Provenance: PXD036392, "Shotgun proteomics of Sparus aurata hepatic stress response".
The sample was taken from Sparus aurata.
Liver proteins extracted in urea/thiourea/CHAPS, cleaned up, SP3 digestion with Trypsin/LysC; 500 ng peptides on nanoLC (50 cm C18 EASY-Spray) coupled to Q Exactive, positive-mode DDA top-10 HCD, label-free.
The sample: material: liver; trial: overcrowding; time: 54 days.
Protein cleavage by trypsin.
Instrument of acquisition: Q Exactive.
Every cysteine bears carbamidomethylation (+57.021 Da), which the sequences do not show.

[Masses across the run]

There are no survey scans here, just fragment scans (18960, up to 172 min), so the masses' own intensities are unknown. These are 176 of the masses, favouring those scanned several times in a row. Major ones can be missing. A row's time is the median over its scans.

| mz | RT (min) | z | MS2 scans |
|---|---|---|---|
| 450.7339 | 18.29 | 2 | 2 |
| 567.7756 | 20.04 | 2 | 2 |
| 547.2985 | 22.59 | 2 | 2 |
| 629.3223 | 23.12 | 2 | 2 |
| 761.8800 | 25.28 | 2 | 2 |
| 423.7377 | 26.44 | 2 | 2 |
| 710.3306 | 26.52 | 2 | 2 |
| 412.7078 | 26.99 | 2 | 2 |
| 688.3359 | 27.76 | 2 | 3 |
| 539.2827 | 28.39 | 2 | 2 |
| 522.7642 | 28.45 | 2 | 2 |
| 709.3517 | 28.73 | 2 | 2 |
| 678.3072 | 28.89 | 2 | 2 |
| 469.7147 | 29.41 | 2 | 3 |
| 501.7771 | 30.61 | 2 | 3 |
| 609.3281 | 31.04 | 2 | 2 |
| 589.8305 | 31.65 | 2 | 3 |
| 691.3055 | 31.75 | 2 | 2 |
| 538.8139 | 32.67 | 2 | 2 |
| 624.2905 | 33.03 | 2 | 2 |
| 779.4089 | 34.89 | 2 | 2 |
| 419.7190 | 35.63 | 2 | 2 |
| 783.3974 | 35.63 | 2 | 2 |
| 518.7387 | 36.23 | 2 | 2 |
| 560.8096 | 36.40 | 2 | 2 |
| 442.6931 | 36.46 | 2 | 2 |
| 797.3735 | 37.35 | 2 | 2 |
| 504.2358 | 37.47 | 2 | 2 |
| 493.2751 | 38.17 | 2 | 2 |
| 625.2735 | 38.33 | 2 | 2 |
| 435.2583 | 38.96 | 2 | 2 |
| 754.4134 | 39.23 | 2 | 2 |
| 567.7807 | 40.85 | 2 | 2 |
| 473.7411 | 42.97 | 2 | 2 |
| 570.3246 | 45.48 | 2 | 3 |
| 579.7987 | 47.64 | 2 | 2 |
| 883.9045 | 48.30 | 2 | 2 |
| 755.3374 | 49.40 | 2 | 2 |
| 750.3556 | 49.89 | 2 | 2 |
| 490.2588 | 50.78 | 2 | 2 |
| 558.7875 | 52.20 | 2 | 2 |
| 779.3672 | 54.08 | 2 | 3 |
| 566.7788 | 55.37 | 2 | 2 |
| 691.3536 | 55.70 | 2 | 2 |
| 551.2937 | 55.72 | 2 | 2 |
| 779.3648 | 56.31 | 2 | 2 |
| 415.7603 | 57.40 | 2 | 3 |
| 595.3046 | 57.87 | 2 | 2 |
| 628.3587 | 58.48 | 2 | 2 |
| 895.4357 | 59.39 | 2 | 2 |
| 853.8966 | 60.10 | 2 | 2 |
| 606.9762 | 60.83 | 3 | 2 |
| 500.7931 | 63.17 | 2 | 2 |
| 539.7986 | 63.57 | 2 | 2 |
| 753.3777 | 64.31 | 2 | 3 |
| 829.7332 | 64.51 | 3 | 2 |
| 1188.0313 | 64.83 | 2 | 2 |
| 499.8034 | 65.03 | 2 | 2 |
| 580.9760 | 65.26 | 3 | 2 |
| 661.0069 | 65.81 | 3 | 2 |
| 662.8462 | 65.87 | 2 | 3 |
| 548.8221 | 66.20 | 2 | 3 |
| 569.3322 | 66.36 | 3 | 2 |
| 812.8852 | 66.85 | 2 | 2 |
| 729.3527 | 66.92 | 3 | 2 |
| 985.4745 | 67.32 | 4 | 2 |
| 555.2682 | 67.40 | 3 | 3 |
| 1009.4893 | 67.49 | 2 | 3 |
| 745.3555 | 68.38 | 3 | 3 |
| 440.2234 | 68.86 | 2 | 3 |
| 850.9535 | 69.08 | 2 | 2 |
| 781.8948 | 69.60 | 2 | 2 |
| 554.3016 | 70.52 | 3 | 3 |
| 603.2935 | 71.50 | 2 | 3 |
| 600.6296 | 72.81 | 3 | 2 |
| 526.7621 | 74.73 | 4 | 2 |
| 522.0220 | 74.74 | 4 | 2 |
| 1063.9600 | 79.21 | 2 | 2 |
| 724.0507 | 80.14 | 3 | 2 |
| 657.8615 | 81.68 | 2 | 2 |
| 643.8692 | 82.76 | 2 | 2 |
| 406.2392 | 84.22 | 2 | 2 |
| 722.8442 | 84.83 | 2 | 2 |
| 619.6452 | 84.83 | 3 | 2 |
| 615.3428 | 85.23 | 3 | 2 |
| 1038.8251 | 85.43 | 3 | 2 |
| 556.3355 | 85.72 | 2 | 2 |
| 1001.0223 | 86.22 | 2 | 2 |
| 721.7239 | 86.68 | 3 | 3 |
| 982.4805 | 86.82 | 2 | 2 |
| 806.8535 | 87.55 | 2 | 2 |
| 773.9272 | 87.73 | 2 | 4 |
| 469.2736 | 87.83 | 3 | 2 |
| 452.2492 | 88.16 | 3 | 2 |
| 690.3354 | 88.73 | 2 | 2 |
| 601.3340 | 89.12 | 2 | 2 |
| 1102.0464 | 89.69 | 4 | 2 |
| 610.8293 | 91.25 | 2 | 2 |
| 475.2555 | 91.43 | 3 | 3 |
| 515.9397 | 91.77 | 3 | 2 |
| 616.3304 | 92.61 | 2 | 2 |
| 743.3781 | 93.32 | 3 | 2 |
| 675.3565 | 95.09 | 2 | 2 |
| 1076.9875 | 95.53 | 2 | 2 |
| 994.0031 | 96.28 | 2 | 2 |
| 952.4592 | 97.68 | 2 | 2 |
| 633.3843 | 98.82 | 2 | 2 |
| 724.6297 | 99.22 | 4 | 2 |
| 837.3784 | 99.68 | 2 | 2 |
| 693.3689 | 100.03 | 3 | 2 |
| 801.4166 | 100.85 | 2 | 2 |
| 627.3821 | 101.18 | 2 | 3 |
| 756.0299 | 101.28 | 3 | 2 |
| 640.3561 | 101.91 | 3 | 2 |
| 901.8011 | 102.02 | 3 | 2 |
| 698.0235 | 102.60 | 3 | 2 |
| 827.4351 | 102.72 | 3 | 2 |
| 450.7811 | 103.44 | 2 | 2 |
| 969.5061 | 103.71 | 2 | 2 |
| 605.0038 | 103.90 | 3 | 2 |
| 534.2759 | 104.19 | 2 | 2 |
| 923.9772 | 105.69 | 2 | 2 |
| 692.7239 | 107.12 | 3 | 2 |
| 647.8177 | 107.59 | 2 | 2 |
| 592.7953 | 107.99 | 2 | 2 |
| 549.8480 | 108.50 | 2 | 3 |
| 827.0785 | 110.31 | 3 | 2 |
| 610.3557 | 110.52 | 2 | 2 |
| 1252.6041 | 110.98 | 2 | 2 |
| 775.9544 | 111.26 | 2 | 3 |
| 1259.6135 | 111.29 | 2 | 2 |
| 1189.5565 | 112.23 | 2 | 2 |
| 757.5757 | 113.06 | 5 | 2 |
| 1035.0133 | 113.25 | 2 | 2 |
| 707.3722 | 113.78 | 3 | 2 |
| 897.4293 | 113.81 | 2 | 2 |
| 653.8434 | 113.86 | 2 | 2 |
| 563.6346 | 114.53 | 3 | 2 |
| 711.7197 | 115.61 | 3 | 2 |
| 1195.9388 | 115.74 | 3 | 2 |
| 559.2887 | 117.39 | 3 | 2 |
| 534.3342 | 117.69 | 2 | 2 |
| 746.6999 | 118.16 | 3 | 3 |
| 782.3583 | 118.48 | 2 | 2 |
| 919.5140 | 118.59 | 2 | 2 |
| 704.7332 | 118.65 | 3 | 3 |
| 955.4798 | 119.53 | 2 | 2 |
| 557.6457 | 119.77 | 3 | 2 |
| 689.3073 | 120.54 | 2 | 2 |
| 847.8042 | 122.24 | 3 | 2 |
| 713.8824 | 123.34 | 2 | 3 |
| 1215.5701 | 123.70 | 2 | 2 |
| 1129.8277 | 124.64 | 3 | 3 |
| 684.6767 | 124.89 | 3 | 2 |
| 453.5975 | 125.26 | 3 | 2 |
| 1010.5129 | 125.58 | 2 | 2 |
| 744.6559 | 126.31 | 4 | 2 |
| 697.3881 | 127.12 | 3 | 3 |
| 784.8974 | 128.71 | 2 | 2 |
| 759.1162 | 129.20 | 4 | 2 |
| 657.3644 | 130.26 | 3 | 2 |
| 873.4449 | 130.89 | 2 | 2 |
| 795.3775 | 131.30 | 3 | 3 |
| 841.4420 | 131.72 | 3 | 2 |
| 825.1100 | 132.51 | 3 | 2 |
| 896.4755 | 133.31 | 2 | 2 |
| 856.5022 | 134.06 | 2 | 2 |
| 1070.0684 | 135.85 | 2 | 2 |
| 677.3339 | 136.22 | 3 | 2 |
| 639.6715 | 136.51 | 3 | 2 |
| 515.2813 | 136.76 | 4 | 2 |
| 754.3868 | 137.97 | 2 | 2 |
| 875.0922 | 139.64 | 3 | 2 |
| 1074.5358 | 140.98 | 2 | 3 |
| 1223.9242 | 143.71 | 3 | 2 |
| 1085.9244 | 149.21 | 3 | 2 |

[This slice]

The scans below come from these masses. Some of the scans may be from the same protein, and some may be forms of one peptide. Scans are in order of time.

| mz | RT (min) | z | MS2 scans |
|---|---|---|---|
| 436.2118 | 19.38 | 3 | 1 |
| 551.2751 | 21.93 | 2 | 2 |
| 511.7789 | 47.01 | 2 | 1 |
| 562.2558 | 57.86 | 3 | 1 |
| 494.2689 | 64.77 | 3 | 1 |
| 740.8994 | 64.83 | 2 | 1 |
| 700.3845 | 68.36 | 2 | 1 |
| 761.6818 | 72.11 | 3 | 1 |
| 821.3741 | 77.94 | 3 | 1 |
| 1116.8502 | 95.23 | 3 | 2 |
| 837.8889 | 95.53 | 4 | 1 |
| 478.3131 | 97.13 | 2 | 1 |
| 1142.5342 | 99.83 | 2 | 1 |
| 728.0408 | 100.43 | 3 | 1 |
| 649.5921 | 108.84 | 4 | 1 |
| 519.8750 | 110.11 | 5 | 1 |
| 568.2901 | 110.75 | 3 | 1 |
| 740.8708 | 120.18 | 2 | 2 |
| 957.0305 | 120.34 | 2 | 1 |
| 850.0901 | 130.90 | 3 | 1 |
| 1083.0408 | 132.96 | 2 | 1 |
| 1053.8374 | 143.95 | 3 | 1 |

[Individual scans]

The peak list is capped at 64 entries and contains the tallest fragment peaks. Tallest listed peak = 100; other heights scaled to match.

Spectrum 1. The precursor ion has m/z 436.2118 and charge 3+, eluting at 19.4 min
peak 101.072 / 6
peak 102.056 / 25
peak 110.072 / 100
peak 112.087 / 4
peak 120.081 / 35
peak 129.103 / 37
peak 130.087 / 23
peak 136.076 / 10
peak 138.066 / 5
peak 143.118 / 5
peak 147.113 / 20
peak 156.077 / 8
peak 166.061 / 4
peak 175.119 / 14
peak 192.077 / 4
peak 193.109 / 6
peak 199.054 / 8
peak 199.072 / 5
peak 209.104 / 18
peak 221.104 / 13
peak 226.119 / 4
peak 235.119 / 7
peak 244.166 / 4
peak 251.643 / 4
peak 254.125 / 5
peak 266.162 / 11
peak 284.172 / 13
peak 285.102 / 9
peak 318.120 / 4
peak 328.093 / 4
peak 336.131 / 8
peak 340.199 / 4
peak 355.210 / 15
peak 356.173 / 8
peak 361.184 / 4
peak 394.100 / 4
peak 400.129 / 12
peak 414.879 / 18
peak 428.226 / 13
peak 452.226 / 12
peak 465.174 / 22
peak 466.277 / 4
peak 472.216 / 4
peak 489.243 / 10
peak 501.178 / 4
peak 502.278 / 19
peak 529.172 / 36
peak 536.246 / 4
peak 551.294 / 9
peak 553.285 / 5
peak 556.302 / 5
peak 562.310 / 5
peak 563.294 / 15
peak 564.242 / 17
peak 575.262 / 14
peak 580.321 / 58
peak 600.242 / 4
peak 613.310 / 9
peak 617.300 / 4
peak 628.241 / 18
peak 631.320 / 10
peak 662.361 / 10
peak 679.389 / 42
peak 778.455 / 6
Peak annotations: 147.113: y1 +K, 466.277: y3 +RY, 580.321: y4 +N, 679.389: y5 +V, 340.199: y5++, 778.455: y6 +V, 285.102: b2 +HM[Oxidation], 400.129: b3 +D, 529.172: b4 +E, 628.241: b5 +V, 129.103: y1-H2O, 130.087: y1-NH3, 562.310: y4-H2O, 563.294: y4-NH3, 662.361: y5-NH3, 221.104: b2-CH4SO, 336.131: b3-CH4SO, 465.174: b4-CH4SO, 564.242: b5-CH4SO, 501.178: a4, 600.242: a5, 414.879: parent-CH4SO+++, 102.056: immonium E, 110.072: immonium H, 112.087: immonium R-NH3, 136.076: immonium Y
Sequence: HM[Oxidation]DEVVNRYK - high
From: Dolichyl-diphosphooligosaccharide--protein glycosyltransferase subunit 1 (RPN1, A0A671VF76)

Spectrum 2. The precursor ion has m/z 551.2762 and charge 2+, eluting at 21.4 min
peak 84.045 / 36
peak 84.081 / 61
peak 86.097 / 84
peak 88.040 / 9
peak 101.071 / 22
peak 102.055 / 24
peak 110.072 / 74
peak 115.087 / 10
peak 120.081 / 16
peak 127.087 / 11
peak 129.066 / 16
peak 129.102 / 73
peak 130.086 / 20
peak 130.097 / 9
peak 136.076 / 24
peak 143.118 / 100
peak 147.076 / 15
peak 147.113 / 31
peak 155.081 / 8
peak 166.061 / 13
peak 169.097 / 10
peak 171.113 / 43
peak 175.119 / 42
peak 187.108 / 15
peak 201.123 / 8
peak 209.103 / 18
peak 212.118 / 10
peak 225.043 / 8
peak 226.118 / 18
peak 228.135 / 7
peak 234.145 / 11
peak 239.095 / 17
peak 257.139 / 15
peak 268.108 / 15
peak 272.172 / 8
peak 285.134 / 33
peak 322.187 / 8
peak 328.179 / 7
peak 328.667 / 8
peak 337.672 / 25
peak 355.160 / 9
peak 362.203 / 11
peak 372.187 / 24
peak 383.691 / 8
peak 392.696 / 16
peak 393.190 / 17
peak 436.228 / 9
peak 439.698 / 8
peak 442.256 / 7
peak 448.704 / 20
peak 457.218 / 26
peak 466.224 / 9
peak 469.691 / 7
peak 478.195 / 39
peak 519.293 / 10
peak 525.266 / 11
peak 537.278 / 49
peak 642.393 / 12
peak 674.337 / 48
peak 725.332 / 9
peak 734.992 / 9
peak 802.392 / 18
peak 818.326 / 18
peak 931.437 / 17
Peak annotations: 175.119: y1 +R, 322.187: y2 +F, 436.228: y3 +N, 537.278: y4 +T, 674.337: y5 +H, 337.672: y5++, 802.392: y6 +Q, 931.437: y7 +E, 466.224: y7++, 171.113: b2 +GI, 328.667: y5-H2O++, 392.696: y6-H2O++, 393.190: y6-NH3++, 457.218: y7-H2O++, 143.118: a2, 84.045: immonium E-H2O, 86.097: immonium L/I, 101.071: immonium Q, 102.055: immonium E, 110.072: immonium H, 120.081: immonium F
Sequence: GIEQHTNFR - high
From: Bifunctional UDP-N-acetylglucosamine 2-epimerase/N-acetylmannosamine kinase (GNE, A0A671UWQ2)

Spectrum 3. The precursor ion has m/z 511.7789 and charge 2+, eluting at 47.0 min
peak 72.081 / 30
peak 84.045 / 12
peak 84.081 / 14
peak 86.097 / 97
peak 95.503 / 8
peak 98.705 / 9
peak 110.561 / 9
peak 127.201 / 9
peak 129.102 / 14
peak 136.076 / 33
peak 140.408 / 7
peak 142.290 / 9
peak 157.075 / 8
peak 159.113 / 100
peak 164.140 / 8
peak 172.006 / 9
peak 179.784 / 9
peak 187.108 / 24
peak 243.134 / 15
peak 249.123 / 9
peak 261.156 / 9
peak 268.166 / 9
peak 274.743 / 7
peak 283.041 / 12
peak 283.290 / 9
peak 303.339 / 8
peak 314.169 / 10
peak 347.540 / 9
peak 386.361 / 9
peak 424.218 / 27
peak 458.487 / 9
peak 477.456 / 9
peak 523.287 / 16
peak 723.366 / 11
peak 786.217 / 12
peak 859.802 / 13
Peak annotations: 261.156: y2 +NK, 424.218: y3 +Y, 523.287: y4 +V, 723.366: y6 +EA, 187.108: b2 +SV, 129.102: y1-H2O, 159.113: a2, 243.134: internal IE, 314.169: internal IEA, 72.081: immonium V, 84.045: immonium E-H2O, 84.081: immonium K-NH3, 86.097: immonium L/I, 136.076: immonium Y
Sequence: SVIEAVYNK - high
From: Protein phosphatase 1B (ppm1bb, A0A671YX04)

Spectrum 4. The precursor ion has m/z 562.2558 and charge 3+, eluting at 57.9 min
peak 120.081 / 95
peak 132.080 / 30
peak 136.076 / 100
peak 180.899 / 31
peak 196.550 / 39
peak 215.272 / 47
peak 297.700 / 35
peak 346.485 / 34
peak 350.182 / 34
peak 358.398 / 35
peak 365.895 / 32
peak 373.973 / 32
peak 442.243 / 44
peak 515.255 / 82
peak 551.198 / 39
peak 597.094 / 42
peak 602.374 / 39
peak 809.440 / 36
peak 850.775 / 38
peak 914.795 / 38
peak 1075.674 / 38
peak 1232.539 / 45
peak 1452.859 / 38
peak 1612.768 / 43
Peak annotations: nothing assigned
Sequence: unassigned

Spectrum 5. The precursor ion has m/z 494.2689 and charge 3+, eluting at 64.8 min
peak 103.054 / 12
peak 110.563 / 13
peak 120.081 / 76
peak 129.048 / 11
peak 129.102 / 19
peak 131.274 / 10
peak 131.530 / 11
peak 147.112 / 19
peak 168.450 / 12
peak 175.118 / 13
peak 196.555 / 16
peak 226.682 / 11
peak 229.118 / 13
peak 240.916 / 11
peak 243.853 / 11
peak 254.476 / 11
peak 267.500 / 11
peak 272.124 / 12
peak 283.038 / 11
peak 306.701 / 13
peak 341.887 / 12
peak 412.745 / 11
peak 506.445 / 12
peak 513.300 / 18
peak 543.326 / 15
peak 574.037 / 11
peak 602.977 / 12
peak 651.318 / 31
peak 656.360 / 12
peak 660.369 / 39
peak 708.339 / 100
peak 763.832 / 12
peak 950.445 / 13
Peak annotations: 175.118: y1 +R, 651.318: y6, 708.339: y7 +G, 513.300: b5, 660.369: b6 +F, 272.124: internal AEA, 120.081: immonium F
Sequence: KAEAIFIGGGNTFR - fairly high
From: dipeptidase E (si:dkey-69o16.5, A0A671V2F8)

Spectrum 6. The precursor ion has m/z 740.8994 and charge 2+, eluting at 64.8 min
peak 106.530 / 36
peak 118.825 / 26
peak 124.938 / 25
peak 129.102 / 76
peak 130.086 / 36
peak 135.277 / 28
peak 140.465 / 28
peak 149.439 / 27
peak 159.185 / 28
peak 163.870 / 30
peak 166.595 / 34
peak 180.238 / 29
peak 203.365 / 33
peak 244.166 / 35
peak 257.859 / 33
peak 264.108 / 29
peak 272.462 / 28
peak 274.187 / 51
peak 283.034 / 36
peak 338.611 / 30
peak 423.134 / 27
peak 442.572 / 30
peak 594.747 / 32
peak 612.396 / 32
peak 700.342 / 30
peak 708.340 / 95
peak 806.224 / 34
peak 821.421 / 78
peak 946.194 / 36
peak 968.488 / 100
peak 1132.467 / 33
Peak annotations: 708.340: y7, 821.421: y8 +I, 968.488: y9 +F
Sequence: KAEAIFIGGGNTFR - low
From: dipeptidase E (si:dkey-69o16.5, A0A671V2F8), if the peptide is right

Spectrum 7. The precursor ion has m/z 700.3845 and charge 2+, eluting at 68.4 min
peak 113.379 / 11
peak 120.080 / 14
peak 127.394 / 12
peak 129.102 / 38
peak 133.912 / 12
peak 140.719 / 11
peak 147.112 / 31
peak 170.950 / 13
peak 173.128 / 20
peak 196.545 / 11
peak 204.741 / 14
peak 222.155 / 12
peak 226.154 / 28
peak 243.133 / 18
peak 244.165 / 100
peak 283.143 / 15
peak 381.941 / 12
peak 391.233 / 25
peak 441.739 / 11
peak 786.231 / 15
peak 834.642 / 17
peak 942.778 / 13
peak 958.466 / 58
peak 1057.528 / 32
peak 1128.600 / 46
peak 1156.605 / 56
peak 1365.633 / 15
Peak annotations: 147.112: y1 +K, 244.165: y2 +P, 243.133: b2 +IE, 958.466: b8, 1057.528: b9 +V, 1156.605: b10 +V, 129.102: y1-H2O, 226.154: y2-H2O, 1128.600: a10
Sequence: IEMELRADVVPK - fairly high
From: Peptidyl-prolyl cis-trans isomerase (LOC115592636, A0A671YKH6)

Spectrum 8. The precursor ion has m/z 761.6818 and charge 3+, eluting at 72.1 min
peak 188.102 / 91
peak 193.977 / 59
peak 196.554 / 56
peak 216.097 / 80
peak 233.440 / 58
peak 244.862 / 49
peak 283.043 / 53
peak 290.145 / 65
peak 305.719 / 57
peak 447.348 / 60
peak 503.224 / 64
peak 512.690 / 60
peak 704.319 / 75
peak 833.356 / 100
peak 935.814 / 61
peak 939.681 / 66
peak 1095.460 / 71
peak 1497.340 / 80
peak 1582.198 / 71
Peak annotations: 290.145: y2 +DR, 704.319: y6, 833.356: y7 +E, 1095.460: y9 +FD, 216.097: b2 +NT, 188.102: a2
Sequence: NTEISSKLGEEFDETTPDDR - fairly high
From: Cellular retinoic acid-binding protein 1 (FABP7, A0A671TSV1)

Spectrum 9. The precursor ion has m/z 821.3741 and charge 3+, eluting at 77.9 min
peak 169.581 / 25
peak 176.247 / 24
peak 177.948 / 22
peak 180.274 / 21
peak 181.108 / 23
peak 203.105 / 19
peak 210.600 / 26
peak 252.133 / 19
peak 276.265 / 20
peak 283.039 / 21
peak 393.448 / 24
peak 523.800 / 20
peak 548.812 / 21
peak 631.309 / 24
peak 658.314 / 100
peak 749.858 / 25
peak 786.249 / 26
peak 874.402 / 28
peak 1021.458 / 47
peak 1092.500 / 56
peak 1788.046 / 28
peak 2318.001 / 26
Peak annotations: 631.309: y5, 874.402: y7 +DQ, 1021.458: y8 +F, 1092.500: y9 +A, 658.314: b7
Sequence: KGESNAAPAANNNMAFDQYFSSK - low
From: DAB adaptor protein 2 (DAB2, A0A671XHX1), if the peptide is right

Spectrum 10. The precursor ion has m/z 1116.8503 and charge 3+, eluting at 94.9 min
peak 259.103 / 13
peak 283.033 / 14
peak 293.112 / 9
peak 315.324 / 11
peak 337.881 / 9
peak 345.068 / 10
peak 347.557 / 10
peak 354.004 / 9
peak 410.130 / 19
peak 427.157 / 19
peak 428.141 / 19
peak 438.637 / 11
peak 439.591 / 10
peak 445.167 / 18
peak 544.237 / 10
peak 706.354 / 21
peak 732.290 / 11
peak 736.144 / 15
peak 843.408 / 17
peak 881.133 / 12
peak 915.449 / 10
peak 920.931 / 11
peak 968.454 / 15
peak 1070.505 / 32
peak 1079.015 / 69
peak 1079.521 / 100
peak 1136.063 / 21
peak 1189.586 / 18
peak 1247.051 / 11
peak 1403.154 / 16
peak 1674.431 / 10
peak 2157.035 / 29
Peak annotations: 706.354: y7, 843.408: y8 +H, 1189.586: y11 +FQA, 2157.035: y20, 1079.015: y20++, 1403.154: y25++, 259.103: b3 +SGN, 445.167: b5 +AD, 544.237: b6 +V, 1070.505: y20-NH3++, 427.157: b5-H2O, 428.141: b5-NH3, 293.112: internal YE, 1079.521: y20++ M+1
Sequence: SGNADVYENEIPGGQYTNLHFQAHSMGLGNK - low
From: Pyruvate carboxylase (PC, A0A671YZ76), if the peptide is right

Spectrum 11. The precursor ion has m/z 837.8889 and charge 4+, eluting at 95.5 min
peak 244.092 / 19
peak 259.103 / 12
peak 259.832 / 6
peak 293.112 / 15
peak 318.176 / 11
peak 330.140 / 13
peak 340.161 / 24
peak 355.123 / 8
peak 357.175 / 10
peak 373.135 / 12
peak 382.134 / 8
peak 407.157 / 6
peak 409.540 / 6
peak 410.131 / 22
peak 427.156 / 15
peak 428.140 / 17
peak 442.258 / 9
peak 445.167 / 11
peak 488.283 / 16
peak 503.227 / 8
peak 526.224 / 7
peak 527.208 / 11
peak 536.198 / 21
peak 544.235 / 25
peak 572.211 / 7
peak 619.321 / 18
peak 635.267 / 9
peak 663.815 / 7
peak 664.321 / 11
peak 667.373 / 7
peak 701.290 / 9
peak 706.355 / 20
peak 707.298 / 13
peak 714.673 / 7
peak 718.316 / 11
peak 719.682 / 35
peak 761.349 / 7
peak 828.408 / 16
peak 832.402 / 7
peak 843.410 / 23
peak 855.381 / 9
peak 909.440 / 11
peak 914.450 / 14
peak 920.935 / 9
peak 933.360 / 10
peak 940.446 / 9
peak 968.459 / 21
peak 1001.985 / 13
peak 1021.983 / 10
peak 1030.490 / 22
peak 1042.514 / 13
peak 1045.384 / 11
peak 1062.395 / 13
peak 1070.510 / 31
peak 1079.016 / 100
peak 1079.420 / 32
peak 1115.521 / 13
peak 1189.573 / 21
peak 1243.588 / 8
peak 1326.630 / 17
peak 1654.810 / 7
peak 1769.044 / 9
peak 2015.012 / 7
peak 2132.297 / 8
Peak annotations: 318.176: y3 +GNK, 488.283: y5 +GL, 619.321: y6 +M, 706.355: y7 +S, 843.410: y8 +H, 914.450: y9 +A, 1042.514: y10 +Q, 1189.573: y11 +F, 1326.630: y12 +H, 663.815: y12++, 1654.810: y15 +TNL, 909.440: y16++ +Y, 1001.985: y18++ +GQ, 1030.490: y19++ +G, 1079.016: y20++ +P, 719.682: y20+++, 259.103: b3 +SGN, 330.140: b4 +A, 445.167: b5 +D, 544.235: b6 +V, 707.298: b7 +Y, 1079.420: b10 +ENE, 1021.983: y19-NH3++, 1070.510: y20-NH3++, 427.156: b5-H2O, 428.140: b5-NH3, 526.224: b6-H2O, 527.208: b6-NH3, 933.360: b9-NH3, 1062.395: b10-NH3, 244.092: internal EN, 293.112: internal YE, 340.161: internal PGGQ, 355.123: internal ENE-H2O, 357.175: internal NEI, 373.135: internal ENE, 407.157: internal YEN, 503.227: internal PGGQY, 536.198: internal YENE, 664.321: y12++ M+1
Sequence: SGNADVYENEIPGGQYTNLHFQAHSMGLGNK - high
From: Pyruvate carboxylase (PC, A0A671YZ76)

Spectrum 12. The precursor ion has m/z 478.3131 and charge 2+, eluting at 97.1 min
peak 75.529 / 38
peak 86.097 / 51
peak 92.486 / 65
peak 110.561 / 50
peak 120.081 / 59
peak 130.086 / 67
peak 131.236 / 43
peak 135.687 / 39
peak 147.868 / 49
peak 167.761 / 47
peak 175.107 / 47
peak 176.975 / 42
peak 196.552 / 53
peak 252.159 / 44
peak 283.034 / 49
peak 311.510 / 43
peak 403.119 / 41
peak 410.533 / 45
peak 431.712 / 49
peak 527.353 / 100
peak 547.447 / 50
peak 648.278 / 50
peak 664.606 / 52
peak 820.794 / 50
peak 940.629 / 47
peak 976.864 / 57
Peak annotations: nothing assigned
Sequence: unassigned

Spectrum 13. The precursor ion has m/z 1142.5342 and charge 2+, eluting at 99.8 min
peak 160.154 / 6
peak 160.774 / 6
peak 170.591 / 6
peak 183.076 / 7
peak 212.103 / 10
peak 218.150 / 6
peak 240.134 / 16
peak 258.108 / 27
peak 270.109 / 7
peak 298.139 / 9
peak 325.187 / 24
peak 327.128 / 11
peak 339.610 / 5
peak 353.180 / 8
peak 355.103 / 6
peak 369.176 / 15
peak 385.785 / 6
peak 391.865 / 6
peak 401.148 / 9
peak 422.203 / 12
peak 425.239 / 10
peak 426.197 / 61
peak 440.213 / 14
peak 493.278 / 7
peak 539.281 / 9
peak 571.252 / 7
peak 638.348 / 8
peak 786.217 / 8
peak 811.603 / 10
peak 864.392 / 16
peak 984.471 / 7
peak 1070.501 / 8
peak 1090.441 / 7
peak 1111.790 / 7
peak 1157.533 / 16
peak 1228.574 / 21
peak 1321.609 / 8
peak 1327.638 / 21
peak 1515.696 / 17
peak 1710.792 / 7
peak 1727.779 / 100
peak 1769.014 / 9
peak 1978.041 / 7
Peak annotations: 218.150: y2 +AK, 638.348: y6, 1070.501: y10, 1157.533: y11 +S, 1228.574: y12 +A, 1327.638: y13 +V, 1515.696: y15 +GM, 1727.779: y17 +PD, 864.392: y17++, 258.108: b3 +EAG, 183.076: b2-H2O, 353.180: b4-H2O, 440.213: b5-H2O, 539.281: b6-H2O, 270.109: internal PDG, 369.176: internal VPDG, 401.148: internal PDGM, 571.252: internal PDGMVA
Sequence: EAGISVPDGMVASSSEEAYSVAK - fairly high
From: Succinate--CoA ligase [ADP-forming] subunit beta, mitochondrial (SUCLA2, A0A671TS27)

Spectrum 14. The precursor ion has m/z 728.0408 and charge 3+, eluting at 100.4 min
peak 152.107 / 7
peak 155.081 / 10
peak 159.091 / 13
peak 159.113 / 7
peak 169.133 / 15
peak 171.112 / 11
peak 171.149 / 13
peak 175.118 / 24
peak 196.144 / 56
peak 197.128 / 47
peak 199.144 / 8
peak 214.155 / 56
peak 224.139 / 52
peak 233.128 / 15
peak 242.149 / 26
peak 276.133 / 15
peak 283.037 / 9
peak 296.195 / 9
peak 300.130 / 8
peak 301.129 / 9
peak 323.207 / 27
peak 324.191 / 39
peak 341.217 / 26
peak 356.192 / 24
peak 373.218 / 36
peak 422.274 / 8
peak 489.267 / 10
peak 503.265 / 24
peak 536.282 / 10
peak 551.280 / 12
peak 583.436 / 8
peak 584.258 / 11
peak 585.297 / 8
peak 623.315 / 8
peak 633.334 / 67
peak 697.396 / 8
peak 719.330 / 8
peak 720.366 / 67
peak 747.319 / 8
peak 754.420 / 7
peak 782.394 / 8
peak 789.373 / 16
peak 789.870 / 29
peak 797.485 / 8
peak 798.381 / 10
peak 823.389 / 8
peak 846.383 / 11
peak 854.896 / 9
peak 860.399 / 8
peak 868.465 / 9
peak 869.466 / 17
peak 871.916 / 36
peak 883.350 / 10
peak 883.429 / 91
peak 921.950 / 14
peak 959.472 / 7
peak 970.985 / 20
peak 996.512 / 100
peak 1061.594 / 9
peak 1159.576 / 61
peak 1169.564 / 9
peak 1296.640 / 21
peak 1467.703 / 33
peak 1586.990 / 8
Peak annotations: 175.118: y1 +R, 373.218: y3 +PT, 536.282: y4 +Y, 633.334: y5 +P, 720.366: y6 +S, 883.429: y7 +Y, 996.512: y8 +L, 1159.576: y9 +Y, 1296.640: y10 +H, 1467.703: y12 +GN, 798.381: y13++ +Q, 871.916: y14++ +F, 970.985: y16++ +VV, 242.149: b2 +QL, 341.217: b3 +V, 356.192: y3-NH3, 789.373: y13-H2O++, 789.870: y13-NH3++, 224.139: b2-H2O, 323.207: b3-H2O, 324.191: b3-NH3, 422.274: b4-H2O, 697.396: b6-H2O, 754.420: b7-H2O, 868.465: b8-H2O, 503.265: b9-H2O++, 1169.564: b10-NH3, 214.155: a2, 171.149: internal VV-CO, 199.144: internal VV, 276.133: internal FQ, 300.130: internal QGN, 301.129: internal HY
Sequence: QLVVFQGNHYLYSPYPTR - high
From: Dolichyl-diphosphooligosaccharide--protein glycosyltransferase subunit 1 (RPN1, A0A671VF76)

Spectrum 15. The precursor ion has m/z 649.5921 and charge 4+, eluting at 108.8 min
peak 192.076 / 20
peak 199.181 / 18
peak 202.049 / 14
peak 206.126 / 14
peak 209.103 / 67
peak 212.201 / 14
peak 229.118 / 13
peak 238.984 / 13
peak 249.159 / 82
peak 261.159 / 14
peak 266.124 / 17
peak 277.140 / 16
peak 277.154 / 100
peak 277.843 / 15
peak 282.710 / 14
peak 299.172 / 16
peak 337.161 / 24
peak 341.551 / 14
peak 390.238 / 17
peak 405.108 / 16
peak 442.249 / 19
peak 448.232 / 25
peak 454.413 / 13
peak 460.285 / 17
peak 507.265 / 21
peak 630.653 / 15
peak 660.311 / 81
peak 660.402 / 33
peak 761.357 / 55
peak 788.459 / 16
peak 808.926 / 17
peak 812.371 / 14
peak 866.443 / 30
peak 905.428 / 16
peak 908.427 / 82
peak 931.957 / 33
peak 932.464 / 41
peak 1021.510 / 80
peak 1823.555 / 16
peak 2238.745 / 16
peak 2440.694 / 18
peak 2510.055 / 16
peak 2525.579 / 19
Peak annotations: 460.285: y4, 660.402: y6 +SL, 788.459: y7 +Q, 808.926: y14++, 866.443: y15++ +D, 931.957: y16++ +M, 209.103: b2 +AH, 337.161: b3 +Q, 507.265: b5 +GL, 299.172: internal QGL, 932.464: y16++ M+1
Sequence: AHQGLLLMDTTFRDAHQSLLATR - fairly high
From: Pyruvate carboxylase (PC, A0A671YZ76)

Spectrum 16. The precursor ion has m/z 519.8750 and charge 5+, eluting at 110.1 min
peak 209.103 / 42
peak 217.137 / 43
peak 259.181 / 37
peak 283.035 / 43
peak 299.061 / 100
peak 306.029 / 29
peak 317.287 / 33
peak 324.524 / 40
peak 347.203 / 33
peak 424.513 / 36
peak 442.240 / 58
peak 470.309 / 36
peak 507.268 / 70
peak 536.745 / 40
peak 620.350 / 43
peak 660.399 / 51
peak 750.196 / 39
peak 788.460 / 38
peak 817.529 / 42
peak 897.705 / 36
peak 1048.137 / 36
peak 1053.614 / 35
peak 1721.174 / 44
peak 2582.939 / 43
The same neutral mass as scan 15, in a different charge state. Recurring here: scan 15's b2, b5, y6 and y7.
Peak annotations: 347.203: y3 +ATR, 660.399: y6 +SLL, 788.460: y7 +Q, 209.103: b2 +AH, 507.268: b5 +QGL, 620.350: b6 +L
Sequence: AHQGLLLMDTTFRDAHQSLLATR - fairly high
From: Pyruvate carboxylase (PC, A0A671YZ76)

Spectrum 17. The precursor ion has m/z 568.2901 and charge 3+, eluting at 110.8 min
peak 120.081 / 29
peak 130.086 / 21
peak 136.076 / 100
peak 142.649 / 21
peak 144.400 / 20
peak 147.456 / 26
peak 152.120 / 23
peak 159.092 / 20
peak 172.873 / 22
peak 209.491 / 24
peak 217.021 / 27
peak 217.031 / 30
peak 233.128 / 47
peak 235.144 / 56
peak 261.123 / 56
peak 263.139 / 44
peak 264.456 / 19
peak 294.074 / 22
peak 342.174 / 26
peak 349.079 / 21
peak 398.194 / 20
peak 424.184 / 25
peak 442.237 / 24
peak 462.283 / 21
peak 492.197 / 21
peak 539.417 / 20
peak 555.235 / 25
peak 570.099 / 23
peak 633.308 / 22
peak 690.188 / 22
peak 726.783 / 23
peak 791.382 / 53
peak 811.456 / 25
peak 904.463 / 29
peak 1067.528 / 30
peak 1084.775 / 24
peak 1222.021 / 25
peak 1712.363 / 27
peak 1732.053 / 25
Peak annotations: 633.308: y5, 791.382: y7 +AS, 904.463: y8 +I, 1067.528: y9 +Y, 263.139: b2 +VY, 235.144: a2, 424.184: internal PYY, 120.081: immonium F, 136.076: immonium Y
Sequence: VYIPYYIASHFSSR - fairly high
From: Metalloendopeptidase (LOC115580129, A0A671UKZ9)

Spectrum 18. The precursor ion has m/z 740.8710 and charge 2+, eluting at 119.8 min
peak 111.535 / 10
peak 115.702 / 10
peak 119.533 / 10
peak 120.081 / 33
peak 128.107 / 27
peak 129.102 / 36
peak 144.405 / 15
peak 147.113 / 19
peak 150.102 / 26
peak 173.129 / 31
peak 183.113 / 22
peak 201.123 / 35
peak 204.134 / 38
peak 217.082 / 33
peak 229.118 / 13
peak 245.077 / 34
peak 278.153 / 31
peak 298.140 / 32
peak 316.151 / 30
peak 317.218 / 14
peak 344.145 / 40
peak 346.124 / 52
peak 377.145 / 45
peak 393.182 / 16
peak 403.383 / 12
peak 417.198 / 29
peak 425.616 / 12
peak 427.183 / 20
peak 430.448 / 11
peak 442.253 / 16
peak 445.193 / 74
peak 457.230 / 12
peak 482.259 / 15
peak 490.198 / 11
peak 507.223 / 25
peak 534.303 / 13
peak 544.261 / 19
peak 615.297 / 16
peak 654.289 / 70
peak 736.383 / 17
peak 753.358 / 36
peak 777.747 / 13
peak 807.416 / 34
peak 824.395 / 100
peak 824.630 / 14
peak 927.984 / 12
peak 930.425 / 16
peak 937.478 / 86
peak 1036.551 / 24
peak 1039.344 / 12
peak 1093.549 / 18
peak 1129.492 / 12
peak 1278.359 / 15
Peak annotations: 147.113: y1 +K, 278.153: y2 +M, 393.182: y3 +D, 507.223: y4 +N, 654.289: y5 +F, 753.358: y6 +V, 824.395: y7 +A, 937.478: y8 +I, 1036.551: y9 +V, 201.123: b2 +VT, 316.151: b3 +D, 445.193: b4 +E, 544.261: b5 +V, 129.102: y1-H2O, 490.198: y4-NH3, 183.113: b2-H2O, 298.140: b3-H2O, 427.183: b4-H2O, 173.129: a2, 417.198: a4, 217.082: internal TD, 229.118: internal EV, 245.077: internal DE, 344.145: internal DEV, 346.124: internal TDE, 377.145: internal FND, 457.230: internal DEVI, 120.081: immonium F
Sequence: VTDEVIAVFNDMK - high
From: Cofilin 1 (CFL1, A0A671TTS1)

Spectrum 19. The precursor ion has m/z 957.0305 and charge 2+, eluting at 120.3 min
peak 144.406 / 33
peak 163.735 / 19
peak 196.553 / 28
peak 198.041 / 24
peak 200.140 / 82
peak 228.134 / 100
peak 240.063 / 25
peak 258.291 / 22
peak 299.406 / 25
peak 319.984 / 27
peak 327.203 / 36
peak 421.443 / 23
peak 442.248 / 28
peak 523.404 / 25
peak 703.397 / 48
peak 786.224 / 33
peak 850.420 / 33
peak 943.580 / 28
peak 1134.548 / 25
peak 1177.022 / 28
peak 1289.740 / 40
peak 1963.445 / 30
Peak annotations: 703.397: y7, 228.134: b2 +NI, 327.203: b3 +V, 200.140: a2
Sequence: NIVLDDGKEILLGDLGTK - low
From: Cofilin 1 (CFL1, A0A671TTS1), if the peptide is right

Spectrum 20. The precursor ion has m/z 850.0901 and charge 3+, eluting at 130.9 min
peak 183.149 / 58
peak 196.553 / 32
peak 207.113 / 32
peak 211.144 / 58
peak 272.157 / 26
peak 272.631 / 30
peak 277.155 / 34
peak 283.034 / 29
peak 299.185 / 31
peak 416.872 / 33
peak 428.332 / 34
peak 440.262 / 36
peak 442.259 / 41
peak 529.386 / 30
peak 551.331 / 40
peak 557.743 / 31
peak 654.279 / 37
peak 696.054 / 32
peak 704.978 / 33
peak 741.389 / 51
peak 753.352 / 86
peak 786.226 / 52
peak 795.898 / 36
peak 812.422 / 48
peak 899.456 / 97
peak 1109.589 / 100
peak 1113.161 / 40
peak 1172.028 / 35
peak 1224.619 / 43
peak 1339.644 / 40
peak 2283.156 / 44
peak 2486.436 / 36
Peak annotations: 440.262: y4, 741.389: y7 +VDS, 812.422: y8 +A, 899.456: y9 +S, 1109.589: y11 +PL, 1224.619: y12 +D, 1339.644: y13 +D
Sequence: AAYSQADIYLLDDPLSAVDSHVGK - fairly high
From: ATP-binding cassette, sub-family C (CFTR/MRP), member 2 (abcc2, A0A671YF49)

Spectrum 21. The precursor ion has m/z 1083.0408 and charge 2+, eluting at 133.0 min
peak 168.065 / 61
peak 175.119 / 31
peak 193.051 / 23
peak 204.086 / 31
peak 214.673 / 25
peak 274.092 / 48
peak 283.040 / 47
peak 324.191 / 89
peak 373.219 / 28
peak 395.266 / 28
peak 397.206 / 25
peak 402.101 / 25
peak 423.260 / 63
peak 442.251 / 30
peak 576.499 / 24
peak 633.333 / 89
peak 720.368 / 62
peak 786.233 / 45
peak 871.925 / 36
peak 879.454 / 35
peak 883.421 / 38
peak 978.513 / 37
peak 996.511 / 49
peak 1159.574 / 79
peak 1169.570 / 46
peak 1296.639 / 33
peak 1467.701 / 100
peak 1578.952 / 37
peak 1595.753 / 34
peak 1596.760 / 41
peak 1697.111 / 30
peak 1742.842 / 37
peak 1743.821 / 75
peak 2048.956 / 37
Relative to scan 14, this peptide measures about 17.03 Da lighter. Shared peaks include that scan's y5, y6, y7, y8, y9, y10, y12 and y14++. Shifted by that mass: scan 14's b3 to 324.191.
Peak annotations: 175.119: y1 +R, 373.219: y3 +PT, 633.333: y5 +PY, 720.368: y6 +S, 883.421: y7 +Y, 996.511: y8 +L, 1159.574: y9 +Y, 1296.639: y10 +H, 1467.701: y12 +GN, 1595.753: y13 +Q, 1742.842: y14 +F, 871.925: y14++, 324.191: b3 +[Gln->pyro-Glu]-QLV, 423.260: b4 +V, 1169.570: b10, 978.513: y8-H2O, 395.266: a4, 1596.760: y13 M+1
Sequence: [Gln->pyro-Glu]-QLVVFQGNHYLYSPYPTR - high
From: Dolichyl-diphosphooligosaccharide--protein glycosyltransferase subunit 1 (RPN1, A0A671VF76)

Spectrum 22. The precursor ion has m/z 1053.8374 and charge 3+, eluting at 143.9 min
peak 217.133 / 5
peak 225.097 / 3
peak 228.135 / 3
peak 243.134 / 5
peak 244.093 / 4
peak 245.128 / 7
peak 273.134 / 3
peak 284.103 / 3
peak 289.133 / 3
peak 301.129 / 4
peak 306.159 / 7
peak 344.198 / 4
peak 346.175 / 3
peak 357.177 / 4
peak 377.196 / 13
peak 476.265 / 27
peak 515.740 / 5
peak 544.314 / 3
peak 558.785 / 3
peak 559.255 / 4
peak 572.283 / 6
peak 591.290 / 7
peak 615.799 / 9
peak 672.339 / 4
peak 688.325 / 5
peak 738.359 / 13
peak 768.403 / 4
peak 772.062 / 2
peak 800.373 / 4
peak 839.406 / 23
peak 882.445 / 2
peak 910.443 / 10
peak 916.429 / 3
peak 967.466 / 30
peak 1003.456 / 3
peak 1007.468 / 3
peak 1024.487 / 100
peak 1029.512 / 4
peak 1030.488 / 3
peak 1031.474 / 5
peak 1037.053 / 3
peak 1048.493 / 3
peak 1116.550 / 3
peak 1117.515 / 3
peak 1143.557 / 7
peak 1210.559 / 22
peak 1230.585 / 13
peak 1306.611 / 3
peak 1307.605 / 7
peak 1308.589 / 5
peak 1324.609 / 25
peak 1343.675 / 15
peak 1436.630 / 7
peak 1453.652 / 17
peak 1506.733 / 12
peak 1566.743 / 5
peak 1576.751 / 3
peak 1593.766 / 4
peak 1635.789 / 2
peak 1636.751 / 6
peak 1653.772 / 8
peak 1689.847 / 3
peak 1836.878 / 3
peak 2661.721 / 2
Peak annotations: 306.159: y2 +MR, 377.196: y3 +A, 476.265: y4 +V, 591.290: y5 +D, 738.359: y6 +F, 839.406: y7 +T, 910.443: y8 +A, 967.466: y9 +G, 1024.487: y10 +G, 1210.559: y11 +W, 1324.609: y12 +N, 1453.652: y13 +E, 1566.743: y14 +L, 1653.772: y15 +S, 1308.589: y23++, 544.314: b5, 768.403: b7 +SH, 882.445: b8 +N, 1029.512: b9 +F, 1116.550: b10 +S, 1230.585: b11 +N, 615.799: b11++, 1343.675: b12 +L, 672.339: b12++, 1506.733: b13 +Y, 1593.766: b14 +S, 289.133: y2-NH3, 1007.468: y10-NH3, 1306.611: y12-H2O, 1436.630: y13-NH3, 1636.751: y15-NH3, 1576.751: b14-NH3, 217.133: internal PF-CO, 225.097: internal SH, 228.135: internal NL, 243.134: internal LE, 244.093: internal EN, 245.128: internal PF, 273.134: internal NW-CO, 301.129: internal NW, 344.198: internal PFV, 357.177: internal LEN
Sequence: ISPFVSHNFSNLYSLENWGGATFDVAMR - high
From: Pyruvate carboxylase (PC, A0A671YZ76)

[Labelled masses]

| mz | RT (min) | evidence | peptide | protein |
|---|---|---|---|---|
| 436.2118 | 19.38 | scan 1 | HM[Oxidation]DEVVNRYK | RPN1 |
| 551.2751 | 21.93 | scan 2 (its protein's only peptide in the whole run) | GIEQHTNFR | GNE (rests on one peptide) |
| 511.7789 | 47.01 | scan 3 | SVIEAVYNK | ppm1bb |
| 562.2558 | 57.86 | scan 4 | unlabelled | - |
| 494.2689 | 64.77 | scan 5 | KAEAIFIGGGNTFR | si:dkey-69o16.5 |
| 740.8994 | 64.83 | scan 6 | KAEAIFIGGGNTFR (uncertain) | si:dkey-69o16.5, if the peptide is right |
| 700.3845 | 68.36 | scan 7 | IEMELRADVVPK | Peptidyl-prolyl cis-trans isomerase (A0A671YKH6) |
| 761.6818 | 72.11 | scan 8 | NTEISSKLGEEFDETTPDDR | FABP7 |
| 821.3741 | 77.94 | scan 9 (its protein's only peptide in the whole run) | KGESNAAPAANNNMAFDQYFSSK (uncertain) | DAB2, if the peptide is right (rests on one peptide) |
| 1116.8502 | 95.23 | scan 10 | SGNADVYENEIPGGQYTNLHFQAHSMGLGNK (uncertain) | Pyruvate carboxylase (A0A671YZ76), if the peptide is right |
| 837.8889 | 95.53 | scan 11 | SGNADVYENEIPGGQYTNLHFQAHSMGLGNK | Pyruvate carboxylase (A0A671YZ76) |
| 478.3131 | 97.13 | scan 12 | unlabelled | - |
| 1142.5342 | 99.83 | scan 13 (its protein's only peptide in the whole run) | EAGISVPDGMVASSSEEAYSVAK | SUCLA2 (rests on one peptide) |
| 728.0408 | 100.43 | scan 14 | QLVVFQGNHYLYSPYPTR | RPN1 |
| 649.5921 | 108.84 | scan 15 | AHQGLLLMDTTFRDAHQSLLATR | Pyruvate carboxylase (A0A671YZ76) |
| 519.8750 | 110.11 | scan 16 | AHQGLLLMDTTFRDAHQSLLATR | Pyruvate carboxylase (A0A671YZ76) |
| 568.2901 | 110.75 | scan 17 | VYIPYYIASHFSSR | Metalloendopeptidase (A0A671UKZ9) |
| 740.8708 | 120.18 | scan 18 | VTDEVIAVFNDMK | CFL1 |
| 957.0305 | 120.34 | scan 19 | NIVLDDGKEILLGDLGTK (uncertain) | CFL1, if the peptide is right |
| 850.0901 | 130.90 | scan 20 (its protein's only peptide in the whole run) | AAYSQADIYLLDDPLSAVDSHVGK | abcc2 (rests on one peptide) |
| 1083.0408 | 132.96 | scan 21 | [Gln->pyro-Glu]-QLVVFQGNHYLYSPYPTR | RPN1 |
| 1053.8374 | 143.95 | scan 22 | ISPFVSHNFSNLYSLENWGGATFDVAMR | Pyruvate carboxylase (A0A671YZ76) |

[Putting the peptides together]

- Scans 1, 14 and 21: 2 peptides of Dolichyl-diphosphooligosaccharide--protein glycosyltransferase subunit 1 (RPN1, A0A671VF76). These scans cover residues 149-166 and 492-501 of its 604 residues.
- Scans 11, 15, 16 and 22: 3 peptides of Pyruvate carboxylase (PC, A0A671YZ76). These scans cover residues 566-588, 597-624 and 863-893 of its 1186 residues. Scan 10 may belong here too.